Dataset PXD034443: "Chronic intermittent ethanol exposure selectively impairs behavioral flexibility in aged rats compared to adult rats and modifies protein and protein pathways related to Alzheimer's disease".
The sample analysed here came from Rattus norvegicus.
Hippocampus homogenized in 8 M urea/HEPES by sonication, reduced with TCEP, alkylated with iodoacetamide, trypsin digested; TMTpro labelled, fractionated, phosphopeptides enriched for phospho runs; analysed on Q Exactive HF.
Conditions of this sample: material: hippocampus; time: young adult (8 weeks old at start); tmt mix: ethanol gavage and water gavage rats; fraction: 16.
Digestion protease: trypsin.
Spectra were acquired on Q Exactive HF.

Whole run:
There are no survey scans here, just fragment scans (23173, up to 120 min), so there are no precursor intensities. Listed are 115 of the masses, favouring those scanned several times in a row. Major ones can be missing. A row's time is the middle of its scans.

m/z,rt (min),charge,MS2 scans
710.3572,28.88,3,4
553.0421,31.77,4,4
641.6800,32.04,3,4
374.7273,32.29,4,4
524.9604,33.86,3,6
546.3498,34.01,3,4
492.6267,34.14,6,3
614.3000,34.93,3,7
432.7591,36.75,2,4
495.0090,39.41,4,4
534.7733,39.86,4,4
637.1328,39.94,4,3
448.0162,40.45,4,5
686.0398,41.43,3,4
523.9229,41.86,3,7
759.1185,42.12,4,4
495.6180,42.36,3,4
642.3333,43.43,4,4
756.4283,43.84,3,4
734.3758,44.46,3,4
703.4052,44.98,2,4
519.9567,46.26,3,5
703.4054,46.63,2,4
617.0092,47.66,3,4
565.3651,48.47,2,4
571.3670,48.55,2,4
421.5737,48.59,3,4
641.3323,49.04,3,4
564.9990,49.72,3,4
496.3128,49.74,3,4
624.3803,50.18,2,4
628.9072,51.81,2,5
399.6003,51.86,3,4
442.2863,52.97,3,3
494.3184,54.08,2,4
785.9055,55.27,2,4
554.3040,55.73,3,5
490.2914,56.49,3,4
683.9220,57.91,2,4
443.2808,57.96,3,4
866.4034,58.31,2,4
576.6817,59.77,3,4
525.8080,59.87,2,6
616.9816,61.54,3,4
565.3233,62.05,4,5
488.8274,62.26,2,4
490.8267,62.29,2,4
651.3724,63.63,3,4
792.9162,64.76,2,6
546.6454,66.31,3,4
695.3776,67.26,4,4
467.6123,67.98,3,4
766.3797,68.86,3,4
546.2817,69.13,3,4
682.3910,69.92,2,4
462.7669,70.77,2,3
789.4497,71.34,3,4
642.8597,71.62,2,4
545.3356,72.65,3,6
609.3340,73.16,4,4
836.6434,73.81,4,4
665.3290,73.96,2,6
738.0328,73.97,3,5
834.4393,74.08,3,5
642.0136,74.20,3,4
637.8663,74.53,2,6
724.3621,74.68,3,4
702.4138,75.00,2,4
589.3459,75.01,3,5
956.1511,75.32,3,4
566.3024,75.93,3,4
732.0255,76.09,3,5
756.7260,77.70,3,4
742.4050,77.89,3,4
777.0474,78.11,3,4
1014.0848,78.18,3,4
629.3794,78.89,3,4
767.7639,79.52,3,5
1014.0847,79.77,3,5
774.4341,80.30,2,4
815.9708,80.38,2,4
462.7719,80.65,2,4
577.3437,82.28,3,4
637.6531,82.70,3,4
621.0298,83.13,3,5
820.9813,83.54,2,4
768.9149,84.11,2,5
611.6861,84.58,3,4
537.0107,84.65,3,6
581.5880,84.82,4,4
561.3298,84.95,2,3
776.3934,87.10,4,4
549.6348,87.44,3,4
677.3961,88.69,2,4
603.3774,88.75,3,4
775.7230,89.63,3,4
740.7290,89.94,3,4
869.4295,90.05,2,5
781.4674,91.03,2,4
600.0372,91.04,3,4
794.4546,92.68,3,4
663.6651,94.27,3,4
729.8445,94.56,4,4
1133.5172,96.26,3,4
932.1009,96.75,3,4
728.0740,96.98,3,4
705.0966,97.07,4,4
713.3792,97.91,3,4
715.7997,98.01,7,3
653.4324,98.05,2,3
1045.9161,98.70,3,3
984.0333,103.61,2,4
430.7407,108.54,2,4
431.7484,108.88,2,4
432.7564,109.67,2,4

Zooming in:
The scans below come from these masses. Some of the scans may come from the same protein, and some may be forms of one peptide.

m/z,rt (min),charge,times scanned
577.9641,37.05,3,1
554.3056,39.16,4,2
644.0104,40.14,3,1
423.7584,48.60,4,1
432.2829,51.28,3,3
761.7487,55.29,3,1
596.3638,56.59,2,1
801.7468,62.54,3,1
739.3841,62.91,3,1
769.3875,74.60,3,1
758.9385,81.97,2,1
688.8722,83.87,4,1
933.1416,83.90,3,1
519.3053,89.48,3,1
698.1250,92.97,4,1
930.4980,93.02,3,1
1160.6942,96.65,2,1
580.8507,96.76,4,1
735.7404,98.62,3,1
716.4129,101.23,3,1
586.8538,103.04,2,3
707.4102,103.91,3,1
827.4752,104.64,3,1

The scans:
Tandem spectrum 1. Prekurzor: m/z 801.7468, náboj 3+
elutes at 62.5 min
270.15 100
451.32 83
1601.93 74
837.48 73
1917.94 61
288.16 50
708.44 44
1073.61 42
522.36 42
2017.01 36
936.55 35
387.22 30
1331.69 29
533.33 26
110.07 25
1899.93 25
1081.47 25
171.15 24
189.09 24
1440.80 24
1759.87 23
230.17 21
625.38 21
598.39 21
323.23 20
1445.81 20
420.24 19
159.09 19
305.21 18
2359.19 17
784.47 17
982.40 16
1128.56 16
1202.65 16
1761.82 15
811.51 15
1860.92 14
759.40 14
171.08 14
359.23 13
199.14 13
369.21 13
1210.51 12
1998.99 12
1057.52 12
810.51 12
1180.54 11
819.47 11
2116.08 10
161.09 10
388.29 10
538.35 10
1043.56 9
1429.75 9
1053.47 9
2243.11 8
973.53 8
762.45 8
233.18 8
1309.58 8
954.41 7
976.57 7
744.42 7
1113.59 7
Explained peaks: 110.07 = imm H, 159.09 = imm W, 161.09 = a(2), 171.08 = b(2)-18, 171.15 = internal VV-28, 189.09 = b(2), 199.14 = internal VV, 270.15 = b(3)-18, 288.16 = b(3), 305.21 = intact tag, 359.23 = a(4), 369.21 = b(4)-18, 387.22 = b(4), 451.32 = y(1), 522.36 = y(2), 708.44 = y(3), 819.47 = y(4)-18, 837.48 = y(4), 936.55 = y(5), 1073.61 = y(6), 1202.65 = y(7), 1331.69 = y(8), 1759.87 = y(11), 1860.92 = y(12), 1899.93 = y(13)-18, 1917.94 = y(13), 1998.99 = y(14)-18, 2017.01 = y(14), 2116.08 = y(15)
Candidates, best first:
* TSVVVGTWNQEEHVEWAK[+304.2071], probability 99%

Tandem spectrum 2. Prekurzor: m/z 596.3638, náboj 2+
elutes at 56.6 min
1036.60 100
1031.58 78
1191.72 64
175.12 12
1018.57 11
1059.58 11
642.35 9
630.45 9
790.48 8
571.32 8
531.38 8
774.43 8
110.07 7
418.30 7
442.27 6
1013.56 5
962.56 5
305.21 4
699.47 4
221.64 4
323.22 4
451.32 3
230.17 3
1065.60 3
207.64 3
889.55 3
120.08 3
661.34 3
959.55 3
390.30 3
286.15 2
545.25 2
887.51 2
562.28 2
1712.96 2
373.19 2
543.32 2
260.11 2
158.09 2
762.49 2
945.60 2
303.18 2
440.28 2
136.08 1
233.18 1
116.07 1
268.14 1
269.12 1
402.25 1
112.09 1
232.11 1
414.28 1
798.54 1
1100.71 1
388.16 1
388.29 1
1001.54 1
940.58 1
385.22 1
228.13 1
Explained peaks: 112.09 = imm R-17, 158.09 = y(1)-17, 175.12 = y(1), 286.15 = y(2)-17, 303.18 = y(2), 305.21 = intact tag, 385.22 = y(3)-17, 390.30 = a(1), 402.25 = y(3), 418.30 = b(1), 531.38 = b(2), 545.25 = y(4)-17, 562.28 = y(4), 630.45 = b(3), 661.34 = y(5), 762.49 = a(4), 774.43 = y(6), 790.48 = b(4), 889.55 = b(5), 1191.72 = p
Candidates, best first:
* [+304.2071]-ILVC[+57.0215]VQR, probability 85%
* [+304.2071]-LLVC[+57.0215]VQR, probability 15%

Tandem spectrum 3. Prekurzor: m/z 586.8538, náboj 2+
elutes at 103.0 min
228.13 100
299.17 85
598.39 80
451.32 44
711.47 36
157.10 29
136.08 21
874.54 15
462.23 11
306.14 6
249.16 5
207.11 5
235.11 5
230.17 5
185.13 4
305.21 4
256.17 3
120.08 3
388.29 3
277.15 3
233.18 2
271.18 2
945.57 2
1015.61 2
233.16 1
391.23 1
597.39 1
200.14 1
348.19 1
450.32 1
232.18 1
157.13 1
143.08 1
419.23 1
Explained peaks: 120.08 = imm F, 136.08 = imm Y, 200.14 = a(2), 207.11 = internal AY-28, 228.13 = b(2), 235.11 = internal AY, 249.16 = internal YI-28, 271.18 = a(3), 277.15 = internal YI, 299.17 = b(3), 305.21 = intact tag, 348.19 = internal AYI, 451.32 = y(1), 462.23 = b(4), 598.39 = y(2), 711.47 = y(3), 874.54 = y(4), 945.57 = y(5)
Candidates, best first:
* QVAYIFK[+304.2071], probability 95%

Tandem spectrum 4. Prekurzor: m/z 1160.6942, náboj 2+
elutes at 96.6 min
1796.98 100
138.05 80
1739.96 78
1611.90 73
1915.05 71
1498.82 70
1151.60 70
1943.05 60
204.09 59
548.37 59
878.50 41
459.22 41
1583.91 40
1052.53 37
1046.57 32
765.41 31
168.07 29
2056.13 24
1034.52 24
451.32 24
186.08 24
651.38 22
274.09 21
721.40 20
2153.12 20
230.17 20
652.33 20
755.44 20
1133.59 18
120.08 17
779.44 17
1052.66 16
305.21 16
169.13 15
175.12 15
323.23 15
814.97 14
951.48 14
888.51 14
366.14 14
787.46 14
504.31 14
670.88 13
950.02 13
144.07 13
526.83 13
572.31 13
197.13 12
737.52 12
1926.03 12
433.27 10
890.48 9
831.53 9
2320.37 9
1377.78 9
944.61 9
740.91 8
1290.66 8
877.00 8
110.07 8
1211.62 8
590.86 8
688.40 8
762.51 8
Explained peaks: 305.21 = intact tag, 451.32 = y(1), 548.37 = y(2), 652.33 = b(3), 762.51 = y(4), 765.41 = b(4), 878.50 = b(5), 2320.37 = p
Candidates, best first:
* [+304.2071]-SMEILPVGTLNVTLPK[+304.2071], probability 90%

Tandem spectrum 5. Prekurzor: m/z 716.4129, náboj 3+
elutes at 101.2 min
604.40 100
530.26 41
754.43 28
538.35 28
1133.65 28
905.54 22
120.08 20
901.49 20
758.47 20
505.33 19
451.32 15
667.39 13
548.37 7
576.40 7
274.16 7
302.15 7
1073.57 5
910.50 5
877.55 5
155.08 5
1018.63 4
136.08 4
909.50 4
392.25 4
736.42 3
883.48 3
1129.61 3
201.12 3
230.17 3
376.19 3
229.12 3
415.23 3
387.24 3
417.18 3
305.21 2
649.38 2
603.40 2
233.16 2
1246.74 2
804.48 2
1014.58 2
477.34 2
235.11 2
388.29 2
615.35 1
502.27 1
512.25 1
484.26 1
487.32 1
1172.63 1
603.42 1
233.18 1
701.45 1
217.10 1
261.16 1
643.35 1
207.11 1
Explained peaks: 120.08 = imm F, 155.08 = internal PG, 201.12 = internal ID-28, 207.11 = internal FS-28, 217.10 = internal FS-18, 229.12 = internal ID, 233.16 = internal FI-28, 235.11 = internal FS, 261.16 = internal FI, 302.15 = internal PGF, 305.21 = intact tag, 376.19 = internal FID, 392.25 = b(1), 415.23 = internal PGFI, 451.32 = y(1), 477.34 = a(2), 487.32 = b(2)-18, 505.33 = b(2), 530.26 = internal PGFID, 538.35 = y(2), 576.40 = a(3), 604.40 = b(3), 643.35 = internal PGFIDI, 649.38 = y(3)-18, 667.39 = y(3), 701.45 = b(4), 736.42 = y(4)-18, 754.43 = y(4), 758.47 = b(5), 877.55 = a(6), 883.48 = y(5)-18, 901.49 = y(5), 905.54 = b(6), 1014.58 = y(6), 1018.63 = b(7), 1129.61 = y(7), 1133.65 = b(8), 1246.74 = b(9)
Candidates, best first:
* [+304.2071]-SLVPGFIDIFSESK[+304.2071], probability 99%

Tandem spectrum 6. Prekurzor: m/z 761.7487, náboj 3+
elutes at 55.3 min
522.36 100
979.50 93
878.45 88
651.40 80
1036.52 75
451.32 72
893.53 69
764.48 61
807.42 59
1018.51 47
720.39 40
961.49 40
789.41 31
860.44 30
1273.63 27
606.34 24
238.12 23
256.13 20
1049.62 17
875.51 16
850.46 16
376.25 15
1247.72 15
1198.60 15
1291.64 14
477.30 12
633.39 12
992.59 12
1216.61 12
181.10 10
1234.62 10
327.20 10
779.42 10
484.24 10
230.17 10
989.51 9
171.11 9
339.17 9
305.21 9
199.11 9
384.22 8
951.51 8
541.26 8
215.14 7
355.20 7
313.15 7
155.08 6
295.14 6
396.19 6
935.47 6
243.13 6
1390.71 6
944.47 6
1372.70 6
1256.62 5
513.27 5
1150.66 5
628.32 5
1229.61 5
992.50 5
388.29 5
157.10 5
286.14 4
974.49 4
Explained peaks: 155.08 = internal GP, 157.10 = internal GV, 171.11 = internal PT-28, 181.10 = internal PT-18, 199.11 = internal PT, 215.14 = internal EL-28, 238.12 = internal TGP-18, 243.13 = internal EL, 256.13 = internal TGP, 286.14 = internal GVE, 305.21 = intact tag, 313.15 = internal GPTG, 355.20 = internal PTGV, 376.25 = b(1), 451.32 = y(1), 477.30 = b(2), 484.24 = internal PTGVE, 522.36 = y(2), 606.34 = b(3), 633.39 = y(3)-18, 651.40 = y(3), 720.39 = b(4), 764.48 = y(4), 779.42 = a(5), 789.41 = b(5)-18, 807.42 = b(5), 850.46 = a(6), 860.44 = b(6)-18, 875.51 = y(5)-18, 878.45 = b(6), 893.53 = y(5), 951.51 = a(7), 961.49 = b(7)-18, 979.50 = b(7), 992.59 = y(6), 1018.51 = b(8)-18, 1036.52 = b(8), 1049.62 = y(7), 1150.66 = y(8), 1216.61 = b(10)-18, 1234.62 = b(10), 1247.72 = y(9), 1273.63 = b(11)-18, 1291.64 = b(11), 1372.70 = b(12)-18, 1390.71 = b(12)
Candidates, best first:
* [+304.2071]-ATENSATGPTGVELEAK[+304.2071], probability 99%

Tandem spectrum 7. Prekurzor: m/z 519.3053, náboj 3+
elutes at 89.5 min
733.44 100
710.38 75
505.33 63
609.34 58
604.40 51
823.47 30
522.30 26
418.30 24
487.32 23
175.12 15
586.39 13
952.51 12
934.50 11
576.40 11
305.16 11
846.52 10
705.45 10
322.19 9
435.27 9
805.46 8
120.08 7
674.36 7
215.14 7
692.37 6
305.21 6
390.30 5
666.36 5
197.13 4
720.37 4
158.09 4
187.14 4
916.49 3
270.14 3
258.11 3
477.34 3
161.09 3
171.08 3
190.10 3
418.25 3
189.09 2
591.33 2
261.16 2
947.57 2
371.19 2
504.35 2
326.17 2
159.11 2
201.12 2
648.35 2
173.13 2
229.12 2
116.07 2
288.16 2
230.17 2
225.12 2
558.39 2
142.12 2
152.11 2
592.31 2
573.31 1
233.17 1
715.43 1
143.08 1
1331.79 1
Explained peaks: 120.08 = imm F, 158.09 = y(1)-17, 161.09 = internal TS-28, 171.08 = internal TS-18, 173.13 = internal SL-28, 175.12 = y(1), 187.14 = internal LT-28, 189.09 = internal TS, 197.13 = internal LT-18, 201.12 = internal SL, 215.14 = internal LT, 229.12 = internal VE, 270.14 = internal SSL-18, 288.16 = internal SSL, 305.16 = y(2)-17, 305.21 = intact tag, 322.19 = y(2), 390.30 = a(1), 418.25 = y(3)-17, 418.30 = b(1), 435.27 = y(3), 477.34 = a(2), 487.32 = b(2)-18, 505.33 = b(2), 522.30 = y(4), 576.40 = a(3), 586.39 = b(3)-18, 591.33 = y(5)-18, 592.31 = y(5)-17, 604.40 = b(3), 609.34 = y(5), 692.37 = y(6)-18, 705.45 = a(4), 710.38 = y(6), 715.43 = b(4)-18, 733.44 = b(4), 805.46 = y(7)-18, 823.47 = y(7), 846.52 = b(5), 934.50 = y(8)-18, 947.57 = b(6), 952.51 = y(8)
Candidates, best first:
* [+304.2071]-LSVELTSSLFR, probability 99%

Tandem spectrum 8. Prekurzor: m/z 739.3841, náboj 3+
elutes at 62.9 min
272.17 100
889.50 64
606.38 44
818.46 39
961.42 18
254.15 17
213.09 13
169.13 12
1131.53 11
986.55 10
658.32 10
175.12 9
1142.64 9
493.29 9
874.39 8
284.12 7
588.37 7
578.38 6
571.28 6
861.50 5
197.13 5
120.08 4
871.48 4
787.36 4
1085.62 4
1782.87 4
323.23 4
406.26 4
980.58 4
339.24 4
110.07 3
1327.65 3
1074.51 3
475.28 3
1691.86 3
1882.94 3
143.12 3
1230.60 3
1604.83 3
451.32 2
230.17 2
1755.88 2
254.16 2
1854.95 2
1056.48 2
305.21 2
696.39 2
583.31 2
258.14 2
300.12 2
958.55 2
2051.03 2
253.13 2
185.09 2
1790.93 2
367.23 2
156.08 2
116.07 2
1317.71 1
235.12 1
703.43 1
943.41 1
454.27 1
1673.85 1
Explained peaks: 169.13 = internal PV-28, 175.12 = y(1), 185.09 = internal SP, 197.13 = internal PV, 213.09 = internal PD, 254.15 = internal PVG, 258.14 = internal GIS, 272.17 = y(2), 284.12 = internal PDA, 300.12 = internal PSD, 305.21 = intact tag, 367.23 = internal PVGI, 406.26 = b(1), 454.27 = internal PVGIS, 475.28 = b(2)-18, 493.29 = b(2), 571.28 = y(5), 578.38 = a(3), 588.37 = b(3)-18, 606.38 = b(3), 658.32 = y(6), 703.43 = b(4), 787.36 = y(7), 818.46 = b(5), 861.50 = a(6), 871.48 = b(6)-18, 874.39 = y(8), 889.50 = b(6), 943.41 = y(9)-18, 958.55 = a(7), 961.42 = y(9), 986.55 = b(7), 1074.51 = y(10), 1085.62 = b(8), 1131.53 = y(11), 1142.64 = b(9), 1230.60 = y(12), 1327.65 = y(13)
Candidates, best first:
* [+304.2071]-TSLPDAPVGISSESPSDPR, probability 99%

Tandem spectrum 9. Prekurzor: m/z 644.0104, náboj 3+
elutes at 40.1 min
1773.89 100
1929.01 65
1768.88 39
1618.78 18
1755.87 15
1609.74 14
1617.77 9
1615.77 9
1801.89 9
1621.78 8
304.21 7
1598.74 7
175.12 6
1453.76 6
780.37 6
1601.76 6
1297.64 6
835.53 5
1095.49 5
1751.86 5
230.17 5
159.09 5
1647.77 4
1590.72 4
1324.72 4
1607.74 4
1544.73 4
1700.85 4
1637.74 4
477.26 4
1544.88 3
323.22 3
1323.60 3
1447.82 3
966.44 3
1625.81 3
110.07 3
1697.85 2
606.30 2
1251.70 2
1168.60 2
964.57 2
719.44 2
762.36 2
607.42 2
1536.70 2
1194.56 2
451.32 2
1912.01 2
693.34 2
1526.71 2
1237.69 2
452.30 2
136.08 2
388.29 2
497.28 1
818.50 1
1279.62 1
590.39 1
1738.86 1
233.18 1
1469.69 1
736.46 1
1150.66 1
Explained peaks: 159.09 = imm W, 175.12 = y(1), 304.21 = y(2)(2+), 477.26 = b(2), 590.39 = y(2)-17, 606.30 = b(3), 607.42 = y(2), 693.34 = b(4), 719.44 = y(3)-17, 736.46 = y(3), 762.36 = b(5)-18, 780.37 = b(5), 818.50 = y(4)-17, 835.53 = y(4), 964.57 = y(5), 966.44 = b(6), 1095.49 = b(7), 1150.66 = y(6), 1194.56 = b(8), 1237.69 = y(7), 1323.60 = b(9), 1324.72 = y(8), 1453.76 = y(9)
Candidates, best first:
* [+304.2071]-GDESSWEVEK[+304.2071]R, probability 99%

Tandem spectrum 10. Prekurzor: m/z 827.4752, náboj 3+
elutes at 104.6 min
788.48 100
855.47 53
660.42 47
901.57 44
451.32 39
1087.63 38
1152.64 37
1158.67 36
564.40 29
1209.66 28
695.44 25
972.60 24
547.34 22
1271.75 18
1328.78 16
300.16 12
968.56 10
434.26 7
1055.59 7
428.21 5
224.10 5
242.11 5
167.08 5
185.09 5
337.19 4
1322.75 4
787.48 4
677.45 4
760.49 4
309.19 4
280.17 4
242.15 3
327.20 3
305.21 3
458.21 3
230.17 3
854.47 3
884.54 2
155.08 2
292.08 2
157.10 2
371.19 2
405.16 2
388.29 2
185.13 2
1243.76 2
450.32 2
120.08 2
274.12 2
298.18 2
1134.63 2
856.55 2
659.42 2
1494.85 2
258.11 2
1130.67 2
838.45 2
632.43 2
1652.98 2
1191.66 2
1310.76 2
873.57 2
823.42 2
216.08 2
Explained peaks: 155.08 = internal GP, 157.10 = internal PS-28, 167.08 = internal PS-18, 185.09 = internal PS, 185.13 = internal LA, 224.10 = internal GPS-18, 242.11 = internal GPS, 242.15 = internal LQ, 258.11 = internal ADA, 274.12 = internal IC[+57.0215], 280.17 = internal PSI-18, 292.08 = internal C[+57.0215]M, 298.18 = internal PSI, 300.16 = internal LAD, 305.21 = intact tag, 371.19 = internal LADA, 405.16 = internal IC[+57.0215]M, 428.21 = internal QLAD, 434.26 = b(1), 451.32 = y(1), 458.21 = internal PSIC[+57.0215], 547.34 = b(2), 564.40 = y(2), 632.43 = a(3), 660.42 = b(3), 695.44 = y(3), 760.49 = a(4), 788.48 = b(4), 838.45 = y(4)-17, 855.47 = y(4), 873.57 = a(5), 884.54 = b(5)-17, 901.57 = b(5), 968.56 = y(5), 972.60 = b(6), 1055.59 = y(6), 1087.63 = b(7), 1130.67 = a(8), 1134.63 = y(7)-18, 1152.64 = y(7), 1158.67 = b(8), 1191.66 = y(8)-18, 1209.66 = y(8), 1243.76 = a(9), 1271.75 = b(9), 1310.76 = b(10)-18, 1322.75 = y(9), 1328.78 = b(10), 1494.85 = b(12)-18
Candidates, best first:
* [+304.2071]-ELLQLADALGPSIC[+57.0215]MLK[+304.2071], probability 99%

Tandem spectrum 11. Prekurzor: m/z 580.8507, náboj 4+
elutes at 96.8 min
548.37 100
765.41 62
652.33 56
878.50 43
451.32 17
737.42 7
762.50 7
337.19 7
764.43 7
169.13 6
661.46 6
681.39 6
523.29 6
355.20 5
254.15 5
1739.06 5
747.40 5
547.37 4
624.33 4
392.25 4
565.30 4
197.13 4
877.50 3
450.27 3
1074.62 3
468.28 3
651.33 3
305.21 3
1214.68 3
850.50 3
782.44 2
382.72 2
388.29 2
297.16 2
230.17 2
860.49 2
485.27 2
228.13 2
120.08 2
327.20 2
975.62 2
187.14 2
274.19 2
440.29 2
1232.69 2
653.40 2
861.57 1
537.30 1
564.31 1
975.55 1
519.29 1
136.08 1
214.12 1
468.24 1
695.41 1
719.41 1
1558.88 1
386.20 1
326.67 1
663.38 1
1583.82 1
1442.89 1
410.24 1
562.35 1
Same neutral mass as scan 4, in a different charge state and at about the same time. Recurring here: scan 4's b(3), b(4), b(5), y(1), y(2) and y(4).
Explained peaks: 169.13 = internal PV-28, 197.13 = internal PV, 214.12 = internal NV, 228.13 = internal LN, 254.15 = internal PVG, 305.21 = intact tag, 327.20 = internal LNV, 355.20 = internal PVGT, 386.20 = internal GTLN, 392.25 = b(1), 451.32 = y(1), 468.28 = internal PVGTL, 523.29 = b(2), 548.37 = y(2), 624.33 = a(3), 652.33 = b(3), 661.46 = y(3), 737.42 = a(4), 747.40 = b(4)-18, 762.50 = y(4), 765.41 = b(4), 850.50 = a(5), 860.49 = b(5)-18, 861.57 = y(5), 878.50 = b(5), 975.55 = b(6), 975.62 = y(6), 1074.62 = b(7), 1214.68 = b(9)-18, 1232.69 = b(9), 1442.89 = y(11), 1558.88 = b(12)
Candidates, best first:
* [+304.2071]-SMEILPVGTLNVTLPK[+304.2071], probability 99%

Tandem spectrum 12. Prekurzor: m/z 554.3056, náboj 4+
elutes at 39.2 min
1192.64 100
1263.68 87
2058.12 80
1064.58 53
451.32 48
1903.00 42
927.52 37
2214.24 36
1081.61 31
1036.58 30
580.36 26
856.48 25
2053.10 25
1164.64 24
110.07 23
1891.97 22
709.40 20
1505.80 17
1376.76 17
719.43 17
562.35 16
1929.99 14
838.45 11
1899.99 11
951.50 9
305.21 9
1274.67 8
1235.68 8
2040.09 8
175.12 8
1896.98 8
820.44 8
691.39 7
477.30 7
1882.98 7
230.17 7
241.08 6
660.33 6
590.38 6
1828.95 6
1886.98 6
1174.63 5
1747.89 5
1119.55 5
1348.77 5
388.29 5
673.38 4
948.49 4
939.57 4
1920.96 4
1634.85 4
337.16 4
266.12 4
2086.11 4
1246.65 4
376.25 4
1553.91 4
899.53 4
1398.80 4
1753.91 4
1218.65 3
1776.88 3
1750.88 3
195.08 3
Explained peaks: 110.07 = imm H, 266.12 = internal HQ, 305.21 = intact tag, 337.16 = internal AHQ, 376.25 = b(1), 451.32 = y(1), 477.30 = b(2), 562.35 = y(2)-18, 580.36 = y(2), 590.38 = b(3), 691.39 = y(3)-18, 709.40 = y(3), 719.43 = b(4), 820.44 = y(4)-18, 838.45 = y(4), 856.48 = b(5), 899.53 = a(6), 927.52 = b(6), 1036.58 = a(7), 1064.58 = b(7), 1164.64 = a(8), 1174.63 = b(8)-18, 1192.64 = b(8), 1235.68 = a(9), 1246.65 = b(9)-17, 1263.68 = b(9), 1348.77 = a(10), 1376.76 = b(10), 1505.80 = b(11), 1634.85 = b(12)
Candidates, best first:
* [+304.2071]-ATLEHAHQALEEEK[+304.2071], probability 99%

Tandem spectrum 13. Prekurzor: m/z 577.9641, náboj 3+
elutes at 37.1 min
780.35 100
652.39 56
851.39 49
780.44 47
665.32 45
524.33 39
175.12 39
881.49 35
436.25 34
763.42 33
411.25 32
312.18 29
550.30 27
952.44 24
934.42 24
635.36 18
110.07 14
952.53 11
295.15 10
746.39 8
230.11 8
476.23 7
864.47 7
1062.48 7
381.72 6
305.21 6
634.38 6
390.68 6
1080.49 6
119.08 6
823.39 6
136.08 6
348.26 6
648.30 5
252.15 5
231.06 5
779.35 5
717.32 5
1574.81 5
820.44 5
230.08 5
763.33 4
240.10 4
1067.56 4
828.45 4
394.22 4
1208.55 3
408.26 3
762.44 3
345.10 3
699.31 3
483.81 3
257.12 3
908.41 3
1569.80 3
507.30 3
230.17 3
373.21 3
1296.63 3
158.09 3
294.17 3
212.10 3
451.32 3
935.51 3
Explained peaks: 110.07 = imm H, 158.09 = y(1)-17, 175.12 = y(1), 212.10 = internal TQ-18, 230.08 = internal ND, 230.11 = internal TQ, 231.06 = internal DD, 257.12 = internal QQ, 294.17 = y(2)-18, 295.15 = y(2)-17, 305.21 = intact tag, 312.18 = y(2), 345.10 = internal NDD, 394.22 = y(3)-17, 408.26 = a(1), 411.25 = y(3), 436.25 = b(1), 507.30 = y(4)-17, 524.33 = y(4), 550.30 = b(2), 635.36 = y(5)-17, 648.30 = b(3)-17, 652.39 = y(5), 665.32 = b(3), 763.33 = b(4)-17, 763.42 = y(6)-17, 780.35 = b(4), 780.44 = y(6), 823.39 = a(5), 851.39 = b(5), 864.47 = y(7)-17, 881.49 = y(7), 934.42 = b(6)-18, 935.51 = y(8)-17, 952.44 = b(6), 952.53 = y(8), 1062.48 = b(7)-18, 1067.56 = y(9), 1080.49 = b(7), 1208.55 = b(8), 1296.63 = y(11)
Candidates, best first:
* [+304.2071]-MNDDATQQLVHR, probability 99%

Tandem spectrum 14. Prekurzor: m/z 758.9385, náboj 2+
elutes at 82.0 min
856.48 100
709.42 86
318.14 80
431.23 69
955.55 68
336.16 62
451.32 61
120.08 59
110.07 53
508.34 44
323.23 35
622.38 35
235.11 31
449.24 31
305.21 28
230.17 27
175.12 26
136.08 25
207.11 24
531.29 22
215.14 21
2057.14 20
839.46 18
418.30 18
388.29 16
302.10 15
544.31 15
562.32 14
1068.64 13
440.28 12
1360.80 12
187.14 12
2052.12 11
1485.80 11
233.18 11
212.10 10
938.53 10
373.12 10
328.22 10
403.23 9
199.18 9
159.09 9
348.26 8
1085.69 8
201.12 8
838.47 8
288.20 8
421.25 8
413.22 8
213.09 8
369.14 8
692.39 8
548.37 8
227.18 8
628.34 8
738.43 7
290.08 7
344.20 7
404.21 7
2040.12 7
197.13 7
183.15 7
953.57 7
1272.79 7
Explained peaks: 120.08 = imm F, 187.14 = internal TL-28, 197.13 = internal TL-18, 199.18 = internal LI-28, 207.11 = a(2), 215.14 = internal TL, 227.18 = internal LI, 235.11 = b(2), 305.21 = intact tag, 318.14 = b(3)-18, 328.22 = internal TLI, 336.16 = b(3), 421.25 = a(4), 431.23 = b(4)-18, 449.24 = b(4), 451.32 = y(1), 508.34 = y(2), 544.31 = b(5)-18, 562.32 = b(5), 622.38 = y(3), 692.39 = y(4)-17, 709.42 = y(4), 838.47 = y(5)-18, 839.46 = y(5)-17, 856.48 = y(5), 938.53 = y(6)-17, 955.55 = y(6), 1068.64 = y(7)
Candidates, best first:
* SFTLIVFSNGK[+304.2071], probability 99%

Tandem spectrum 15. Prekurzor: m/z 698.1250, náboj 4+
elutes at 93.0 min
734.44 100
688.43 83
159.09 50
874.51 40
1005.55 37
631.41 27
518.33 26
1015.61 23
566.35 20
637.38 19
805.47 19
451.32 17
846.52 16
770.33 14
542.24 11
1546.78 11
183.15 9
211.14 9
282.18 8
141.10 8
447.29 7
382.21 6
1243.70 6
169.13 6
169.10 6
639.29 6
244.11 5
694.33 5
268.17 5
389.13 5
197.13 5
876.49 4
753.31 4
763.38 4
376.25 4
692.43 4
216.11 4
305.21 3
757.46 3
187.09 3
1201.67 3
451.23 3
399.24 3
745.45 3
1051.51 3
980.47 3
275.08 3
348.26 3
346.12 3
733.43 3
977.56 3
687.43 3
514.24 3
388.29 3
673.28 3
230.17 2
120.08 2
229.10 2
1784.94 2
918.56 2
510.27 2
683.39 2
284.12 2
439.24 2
Explained peaks: 141.10 = internal AP-28, 159.09 = imm W, 169.10 = internal AP, 169.13 = internal PV-28, 183.15 = internal PL-28, 197.13 = internal PV, 211.14 = internal PL, 216.11 = internal GW-28, 229.10 = internal MP, 244.11 = internal GW, 268.17 = internal PVA, 275.08 = internal NC[+57.0215], 282.18 = internal PLA, 284.12 = internal PAD, 305.21 = intact tag, 346.12 = internal ANC[+57.0215], 348.26 = a(1), 376.25 = b(1), 382.21 = internal PVAN, 389.13 = internal C[+57.0215]PM, 439.24 = internal PMPL, 447.29 = b(2), 451.32 = y(1), 510.27 = internal PMPLA, 518.33 = b(3), 542.24 = internal PVANC[+57.0215], 566.35 = y(2), 631.41 = b(4), 637.38 = y(3), 639.29 = internal PVANC[+57.0215]P, 688.43 = b(5), 734.44 = y(4), 805.47 = y(5), 846.52 = a(6), 874.51 = b(6), 918.56 = y(6), 977.56 = a(7), 1005.55 = b(7), 1015.61 = y(7), 1201.67 = b(9), 1243.70 = y(9), 1546.78 = b(12), 1784.94 = y(14)
Candidates, best first:
* [+304.2071]-AAAIGWMPVANC[+57.0215]PMPLAPADK[+304.2071], probability 99%

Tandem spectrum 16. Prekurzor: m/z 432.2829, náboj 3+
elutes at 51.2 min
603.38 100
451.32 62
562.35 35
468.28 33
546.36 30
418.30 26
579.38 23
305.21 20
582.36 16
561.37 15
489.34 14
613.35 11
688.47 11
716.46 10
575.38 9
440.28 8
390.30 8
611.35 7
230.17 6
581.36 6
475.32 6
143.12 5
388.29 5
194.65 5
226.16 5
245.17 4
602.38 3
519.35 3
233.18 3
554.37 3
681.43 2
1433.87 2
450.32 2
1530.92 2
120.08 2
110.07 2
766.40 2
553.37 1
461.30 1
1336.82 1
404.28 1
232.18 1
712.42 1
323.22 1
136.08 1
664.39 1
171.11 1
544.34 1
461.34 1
Explained peaks: 143.12 = internal GL-28, 171.11 = internal GL, 226.16 = y(1)(2+), 305.21 = intact tag, 390.30 = a(1), 418.30 = b(1), 451.32 = y(1), 461.34 = a(2), 489.34 = b(2), 546.36 = b(3), 561.37 = y(2)-18, 562.35 = y(2)-17, 575.38 = a(4), 579.38 = y(2), 603.38 = b(4), 688.47 = a(5), 716.46 = b(5)
Candidates, best first:
* [+304.2071]-LAGGLQK[+304.2071], probability 99%

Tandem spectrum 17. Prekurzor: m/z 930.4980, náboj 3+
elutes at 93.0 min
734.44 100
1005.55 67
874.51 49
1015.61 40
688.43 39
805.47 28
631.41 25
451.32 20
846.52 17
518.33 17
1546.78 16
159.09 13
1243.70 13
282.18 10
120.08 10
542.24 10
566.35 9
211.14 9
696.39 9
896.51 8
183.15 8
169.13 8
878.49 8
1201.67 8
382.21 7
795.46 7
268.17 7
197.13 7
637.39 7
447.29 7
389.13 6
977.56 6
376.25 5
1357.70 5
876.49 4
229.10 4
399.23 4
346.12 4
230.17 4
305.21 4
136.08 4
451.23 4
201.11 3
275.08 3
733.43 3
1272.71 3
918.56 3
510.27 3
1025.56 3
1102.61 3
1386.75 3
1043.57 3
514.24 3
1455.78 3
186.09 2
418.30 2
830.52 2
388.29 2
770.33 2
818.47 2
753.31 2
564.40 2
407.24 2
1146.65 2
The same neutral mass as scan 15, at another charge and at about the same time. The peaks in common include scan 15's y(1), y(2), y(3), y(4), y(5), y(6), y(7) and y(9).
Explained peaks: 159.09 = imm W, 169.13 = internal PV-28, 183.15 = internal PL-28, 186.09 = internal AN, 197.13 = internal PV, 201.11 = internal MP-28, 211.14 = internal PL, 229.10 = internal MP, 268.17 = internal PVA, 275.08 = internal NC[+57.0215], 282.18 = internal PLA, 305.21 = intact tag, 346.12 = internal ANC[+57.0215], 376.25 = b(1), 382.21 = internal PVAN, 389.13 = internal C[+57.0215]PM, 447.29 = b(2), 451.32 = y(1), 510.27 = internal PMPLA, 514.24 = internal WMPV, 518.33 = b(3), 542.24 = internal PVANC[+57.0215], 566.35 = y(2), 631.41 = b(4), 637.39 = y(3), 688.43 = b(5), 734.44 = y(4), 805.47 = y(5), 846.52 = a(6), 874.51 = b(6), 918.56 = y(6), 977.56 = a(7), 1005.55 = b(7), 1015.61 = y(7), 1102.61 = b(8), 1146.65 = y(8), 1201.67 = b(9), 1243.70 = y(9), 1272.71 = b(10), 1386.75 = b(11), 1546.78 = b(12)
Candidates, best first:
* [+304.2071]-AAAIGWMPVANC[+57.0215]PMPLAPADK[+304.2071], probability 99%

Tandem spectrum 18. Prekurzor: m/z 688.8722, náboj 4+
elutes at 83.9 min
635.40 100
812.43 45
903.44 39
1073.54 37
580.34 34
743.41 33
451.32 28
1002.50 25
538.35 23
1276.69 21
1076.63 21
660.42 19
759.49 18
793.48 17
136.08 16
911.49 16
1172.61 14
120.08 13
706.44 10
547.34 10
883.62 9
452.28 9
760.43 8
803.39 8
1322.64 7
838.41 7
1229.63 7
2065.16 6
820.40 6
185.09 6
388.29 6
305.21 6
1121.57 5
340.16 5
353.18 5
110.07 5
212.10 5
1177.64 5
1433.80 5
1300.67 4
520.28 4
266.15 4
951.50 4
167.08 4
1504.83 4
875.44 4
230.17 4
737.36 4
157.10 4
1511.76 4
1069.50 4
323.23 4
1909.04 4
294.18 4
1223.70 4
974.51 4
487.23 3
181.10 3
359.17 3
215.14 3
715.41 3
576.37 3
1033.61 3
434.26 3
Explained peaks: 120.08 = imm F, 136.08 = imm Y, 157.10 = internal VG, 167.08 = internal PS-18, 185.09 = internal PS, 305.21 = intact tag, 451.32 = y(1), 452.28 = b(1), 538.35 = y(2), 580.34 = b(2), 635.40 = y(3), 706.44 = y(4), 715.41 = a(3), 743.41 = b(3), 793.48 = y(5), 875.44 = a(4), 903.44 = b(4), 974.51 = a(5), 1002.50 = b(5), 1073.54 = b(6), 1076.63 = y(8), 1172.61 = b(7), 1223.70 = y(9), 1229.63 = b(8), 1300.67 = b(9), 1511.76 = b(11)-18
Candidates, best first:
* [+304.2071]-FQYC[+57.0215]VAVGAQTFPSVSAPSK[+304.2071], probability 99%

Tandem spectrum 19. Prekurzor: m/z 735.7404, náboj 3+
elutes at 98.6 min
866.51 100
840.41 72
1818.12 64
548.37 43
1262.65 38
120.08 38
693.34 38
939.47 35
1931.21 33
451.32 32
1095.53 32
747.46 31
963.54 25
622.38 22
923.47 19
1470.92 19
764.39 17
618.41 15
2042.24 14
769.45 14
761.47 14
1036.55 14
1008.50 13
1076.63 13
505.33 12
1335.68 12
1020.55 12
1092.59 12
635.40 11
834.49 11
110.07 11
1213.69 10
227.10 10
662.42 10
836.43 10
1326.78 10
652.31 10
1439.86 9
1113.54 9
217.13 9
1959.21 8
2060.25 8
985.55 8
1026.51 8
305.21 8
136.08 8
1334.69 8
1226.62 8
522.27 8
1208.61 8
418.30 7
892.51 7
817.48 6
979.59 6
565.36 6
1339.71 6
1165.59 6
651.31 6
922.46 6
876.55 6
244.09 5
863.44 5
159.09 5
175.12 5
Explained peaks: 120.08 = imm F, 305.21 = intact tag, 451.32 = y(1), 565.36 = y(2), 622.38 = y(3), 693.34 = b(4), 769.45 = y(4), 840.41 = b(5), 866.51 = y(5), 939.47 = b(6), 979.59 = y(6), 1008.50 = b(7)-18, 1026.51 = b(7), 1095.53 = b(8)-18, 1113.54 = b(8), 1208.61 = b(9)-18, 1226.62 = b(9), 1339.71 = b(10)
Candidates, best first:
* [+304.2071]-DASDFVSSLLPFGNK[+304.2071], probability 99%
Likely interfering peptide: [+304.2071]-LSLESEGANEGAAAAPELSALEEAFR, charge 4, m/z 734.88; its peaks: 175.12 = y(1), 505.33 = b(2), 522.27 = y(4), 618.41 = b(3), 651.31 = y(5), 747.46 = b(4), 764.39 = y(6), 834.49 = b(5), 922.46 = y(8), 1020.55 = b(7)

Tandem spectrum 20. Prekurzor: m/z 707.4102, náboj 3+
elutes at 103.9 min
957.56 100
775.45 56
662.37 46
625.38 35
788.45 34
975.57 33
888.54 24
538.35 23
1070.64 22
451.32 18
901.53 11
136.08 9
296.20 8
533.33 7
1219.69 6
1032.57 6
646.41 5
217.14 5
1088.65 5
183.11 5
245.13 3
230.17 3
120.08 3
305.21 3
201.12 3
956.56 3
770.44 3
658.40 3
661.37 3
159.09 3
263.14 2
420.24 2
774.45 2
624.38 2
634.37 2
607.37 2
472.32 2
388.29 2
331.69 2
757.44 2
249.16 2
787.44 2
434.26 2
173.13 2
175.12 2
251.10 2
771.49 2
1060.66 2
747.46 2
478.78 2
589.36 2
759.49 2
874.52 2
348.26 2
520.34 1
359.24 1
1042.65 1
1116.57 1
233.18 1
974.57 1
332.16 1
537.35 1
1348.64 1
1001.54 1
Explained peaks: 136.08 = imm Y, 173.13 = internal LS-28, 183.11 = internal LS-18, 201.12 = internal LS, 217.14 = internal IM-28, 245.13 = internal IM, 251.10 = internal YS, 305.21 = intact tag, 332.16 = internal SIM, 420.24 = b(1), 451.32 = y(1), 520.34 = y(2)-18, 533.33 = b(2), 538.35 = y(2), 607.37 = y(3)-18, 625.38 = y(3), 634.37 = a(3), 662.37 = b(3), 747.46 = a(4), 757.44 = b(4)-18, 770.44 = y(4)-18, 775.45 = b(4), 788.45 = y(4), 888.54 = b(5), 901.53 = y(5), 957.56 = b(6)-18, 975.57 = b(6), 1032.57 = y(6), 1060.66 = a(7), 1070.64 = b(7)-18, 1088.65 = b(7), 1219.69 = b(8)
Candidates, best first:
* [+304.2071]-DLEILSIMLYSSK[+304.2071], probability 99%

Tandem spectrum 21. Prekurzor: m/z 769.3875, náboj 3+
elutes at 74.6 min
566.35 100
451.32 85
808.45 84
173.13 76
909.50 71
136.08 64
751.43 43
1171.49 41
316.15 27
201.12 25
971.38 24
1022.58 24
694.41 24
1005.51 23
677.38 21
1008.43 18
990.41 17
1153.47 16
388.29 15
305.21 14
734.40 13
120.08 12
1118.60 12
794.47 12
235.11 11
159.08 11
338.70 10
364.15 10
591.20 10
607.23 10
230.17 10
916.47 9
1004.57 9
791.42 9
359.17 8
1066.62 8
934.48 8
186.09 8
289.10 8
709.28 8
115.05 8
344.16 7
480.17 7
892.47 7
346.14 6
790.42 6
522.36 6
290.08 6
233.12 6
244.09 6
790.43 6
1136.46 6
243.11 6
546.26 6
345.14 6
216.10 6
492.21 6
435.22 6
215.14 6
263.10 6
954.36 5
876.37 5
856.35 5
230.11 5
Explained peaks: 115.05 = internal GG, 120.08 = imm F, 136.08 = imm Y, 159.08 = internal TG, 173.13 = a(2), 186.09 = internal GQ, 201.12 = b(2), 215.14 = internal LT, 216.10 = internal TGG, 230.11 = internal TQ, 235.11 = internal DF-28, 243.11 = internal GGQ, 244.09 = internal QD, 263.10 = internal DF, 305.21 = intact tag, 316.15 = b(3), 338.70 = y(3)-18(2+), 344.16 = internal TGGQ, 345.14 = internal TQD, 451.32 = y(1), 480.17 = internal DSNY, 492.21 = internal DFTQ, 546.26 = b(5)-18, 566.35 = y(2), 677.38 = y(3)-17, 694.41 = y(3), 734.40 = y(4)-17, 751.43 = y(4), 790.43 = y(5)-18, 791.42 = y(5)-17, 808.45 = y(5), 876.37 = b(8)-18, 892.47 = y(6)-17, 909.50 = y(6), 990.41 = b(9)-18, 1004.57 = y(7)-18, 1008.43 = b(9), 1022.58 = y(7), 1153.47 = b(10)-18, 1171.49 = b(10)
Candidates, best first:
* TVDFTQDSNYLLTGGQDK[+304.2071], probability 99%

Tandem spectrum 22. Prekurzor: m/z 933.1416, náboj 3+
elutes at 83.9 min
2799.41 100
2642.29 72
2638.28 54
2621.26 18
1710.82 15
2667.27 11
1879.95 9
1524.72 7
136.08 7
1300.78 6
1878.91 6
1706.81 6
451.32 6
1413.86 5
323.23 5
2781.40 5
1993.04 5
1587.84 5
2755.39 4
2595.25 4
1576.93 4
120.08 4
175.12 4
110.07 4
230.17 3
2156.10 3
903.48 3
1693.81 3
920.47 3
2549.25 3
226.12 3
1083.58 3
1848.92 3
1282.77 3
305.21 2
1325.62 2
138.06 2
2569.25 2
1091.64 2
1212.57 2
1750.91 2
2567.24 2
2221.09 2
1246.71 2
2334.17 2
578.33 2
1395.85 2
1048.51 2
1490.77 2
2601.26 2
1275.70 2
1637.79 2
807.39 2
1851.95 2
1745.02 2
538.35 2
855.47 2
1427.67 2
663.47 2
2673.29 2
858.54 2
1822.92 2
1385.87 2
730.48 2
Explained peaks: 120.08 = imm F, 136.08 = imm Y, 175.12 = y(1), 305.21 = intact tag, 578.33 = b(2), 903.48 = b(4)-17, 1048.51 = y(8), 1325.62 = y(10), 1706.81 = y(14)-17
Candidates, best first:
* [+304.2071]-C[+57.0215]IWRPGSLPTNYELYYGFTR, probability 90%

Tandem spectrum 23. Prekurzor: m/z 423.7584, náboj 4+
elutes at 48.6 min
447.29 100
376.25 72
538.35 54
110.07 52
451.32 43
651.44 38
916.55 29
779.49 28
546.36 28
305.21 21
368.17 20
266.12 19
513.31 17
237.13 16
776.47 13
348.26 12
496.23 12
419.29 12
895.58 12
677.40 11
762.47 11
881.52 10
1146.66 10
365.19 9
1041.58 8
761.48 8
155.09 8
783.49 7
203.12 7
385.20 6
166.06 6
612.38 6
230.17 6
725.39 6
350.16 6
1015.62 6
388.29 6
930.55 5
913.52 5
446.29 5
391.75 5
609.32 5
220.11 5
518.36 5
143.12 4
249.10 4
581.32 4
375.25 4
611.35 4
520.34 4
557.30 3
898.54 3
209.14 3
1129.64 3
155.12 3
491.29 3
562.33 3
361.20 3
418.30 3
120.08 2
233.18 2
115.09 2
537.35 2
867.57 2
Explained peaks: 110.07 = imm H, 209.14 = internal VH-28, 237.13 = internal VH, 266.12 = internal HQ, 305.21 = intact tag, 348.26 = a(1), 365.19 = internal VHQ, 368.17 = internal MVH, 376.25 = b(1), 419.29 = a(2), 447.29 = b(2), 451.32 = y(1), 496.23 = internal MVHQ, 518.36 = a(3), 520.34 = y(2)-18, 538.35 = y(2), 546.36 = b(3), 651.44 = y(3), 677.40 = b(4), 761.48 = y(4)-18, 762.47 = y(4)-17, 776.47 = b(5), 779.49 = y(4), 898.54 = y(5)-18, 913.52 = b(6), 916.55 = y(5), 1015.62 = y(6), 1041.58 = b(7), 1129.64 = y(7)-17, 1146.66 = y(7)
Candidates, best first:
* [+304.2071]-AAVMVHQLSK[+304.2071], probability 99%

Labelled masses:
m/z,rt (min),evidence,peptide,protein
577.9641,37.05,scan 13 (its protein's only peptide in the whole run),[+304.2071]-MNDDATQQLVHR,Cpne4 (rests on one peptide)
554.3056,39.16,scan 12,[+304.2071]-ATLEHAHQALEEEK[+304.2071],Gucy1a1
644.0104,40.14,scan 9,[+304.2071]-GDESSWEVEK[+304.2071]R,Palm3
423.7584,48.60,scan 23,[+304.2071]-AAVMVHQLSK[+304.2071],Ctnnb1
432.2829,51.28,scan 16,[+304.2071]-LAGGLQK[+304.2071],Ctnnb1
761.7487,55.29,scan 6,[+304.2071]-ATENSATGPTGVELEAK[+304.2071],Palm3
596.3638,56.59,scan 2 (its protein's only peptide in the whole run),[+304.2071]-ILVC[+57.0215]VQR,Nemf (rests on one peptide)
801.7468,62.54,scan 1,TSVVVGTWNQEEHVEWAK[+304.2071],Erlec1
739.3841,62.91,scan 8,[+304.2071]-TSLPDAPVGISSESPSDPR,Palm3
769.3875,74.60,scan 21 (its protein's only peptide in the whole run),TVDFTQDSNYLLTGGQDK[+304.2071],Strap (rests on one peptide)
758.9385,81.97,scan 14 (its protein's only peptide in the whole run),SFTLIVFSNGK[+304.2071],Cpt1c (rests on one peptide)
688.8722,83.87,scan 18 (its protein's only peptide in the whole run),[+304.2071]-FQYC[+57.0215]VAVGAQTFPSVSAPSK[+304.2071],Adar (rests on one peptide)
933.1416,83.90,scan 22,[+304.2071]-C[+57.0215]IWRPGSLPTNYELYYGFTR,Osbpl6
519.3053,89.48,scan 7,[+304.2071]-LSVELTSSLFR,Ctnnb1
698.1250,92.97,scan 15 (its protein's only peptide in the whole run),[+304.2071]-AAAIGWMPVANC[+57.0215]PMPLAPADK[+304.2071],Kcnd3 (rests on one peptide)
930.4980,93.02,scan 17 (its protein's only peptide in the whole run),[+304.2071]-AAAIGWMPVANC[+57.0215]PMPLAPADK[+304.2071],Kcnd3 (rests on one peptide)
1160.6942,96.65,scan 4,[+304.2071]-SMEILPVGTLNVTLPK[+304.2071],Osbpl6
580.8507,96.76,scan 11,[+304.2071]-SMEILPVGTLNVTLPK[+304.2071],Osbpl6
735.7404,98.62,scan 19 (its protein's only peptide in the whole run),[+304.2071]-DASDFVSSLLPFGNK[+304.2071],Arhgap6 (rests on one peptide)
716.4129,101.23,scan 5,[+304.2071]-SLVPGFIDIFSESK[+304.2071],Zzef1
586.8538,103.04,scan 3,QVAYIFK[+304.2071],Cap2
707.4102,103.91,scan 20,[+304.2071]-DLEILSIMLYSSK[+304.2071],Zzef1
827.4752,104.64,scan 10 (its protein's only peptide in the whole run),[+304.2071]-ELLQLADALGPSIC[+57.0215]MLK[+304.2071],Umps (rests on one peptide)

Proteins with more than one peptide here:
- Scans 4, 11 and 22: 2 peptides of Oxysterol-binding protein (Osbpl6, A6HMH4). These scans cover residues 704-719 and 811-830 of its 984 residues.
- Scans 5 and 20: 2 peptides of Zinc finger ZZ-type and EF-hand domain containing 1 (Zzef1, D3ZG78). These scans cover residues 163-176 and 2406-2418 of its 2965 residues.
- Scans 6, 8 and 9: 3 peptides of RCG51505, isoform CRA_a (Palm3, A6IYB5). These scans cover residues 157-175, 237-253 and 393-403 of its 733 residues.
- Scans 7, 16 and 23: 3 peptides of Catenin beta-1 (Ctnnb1, Q9WU82). These scans cover residues 171-180, 275-281 and 674-684 of its 781 residues.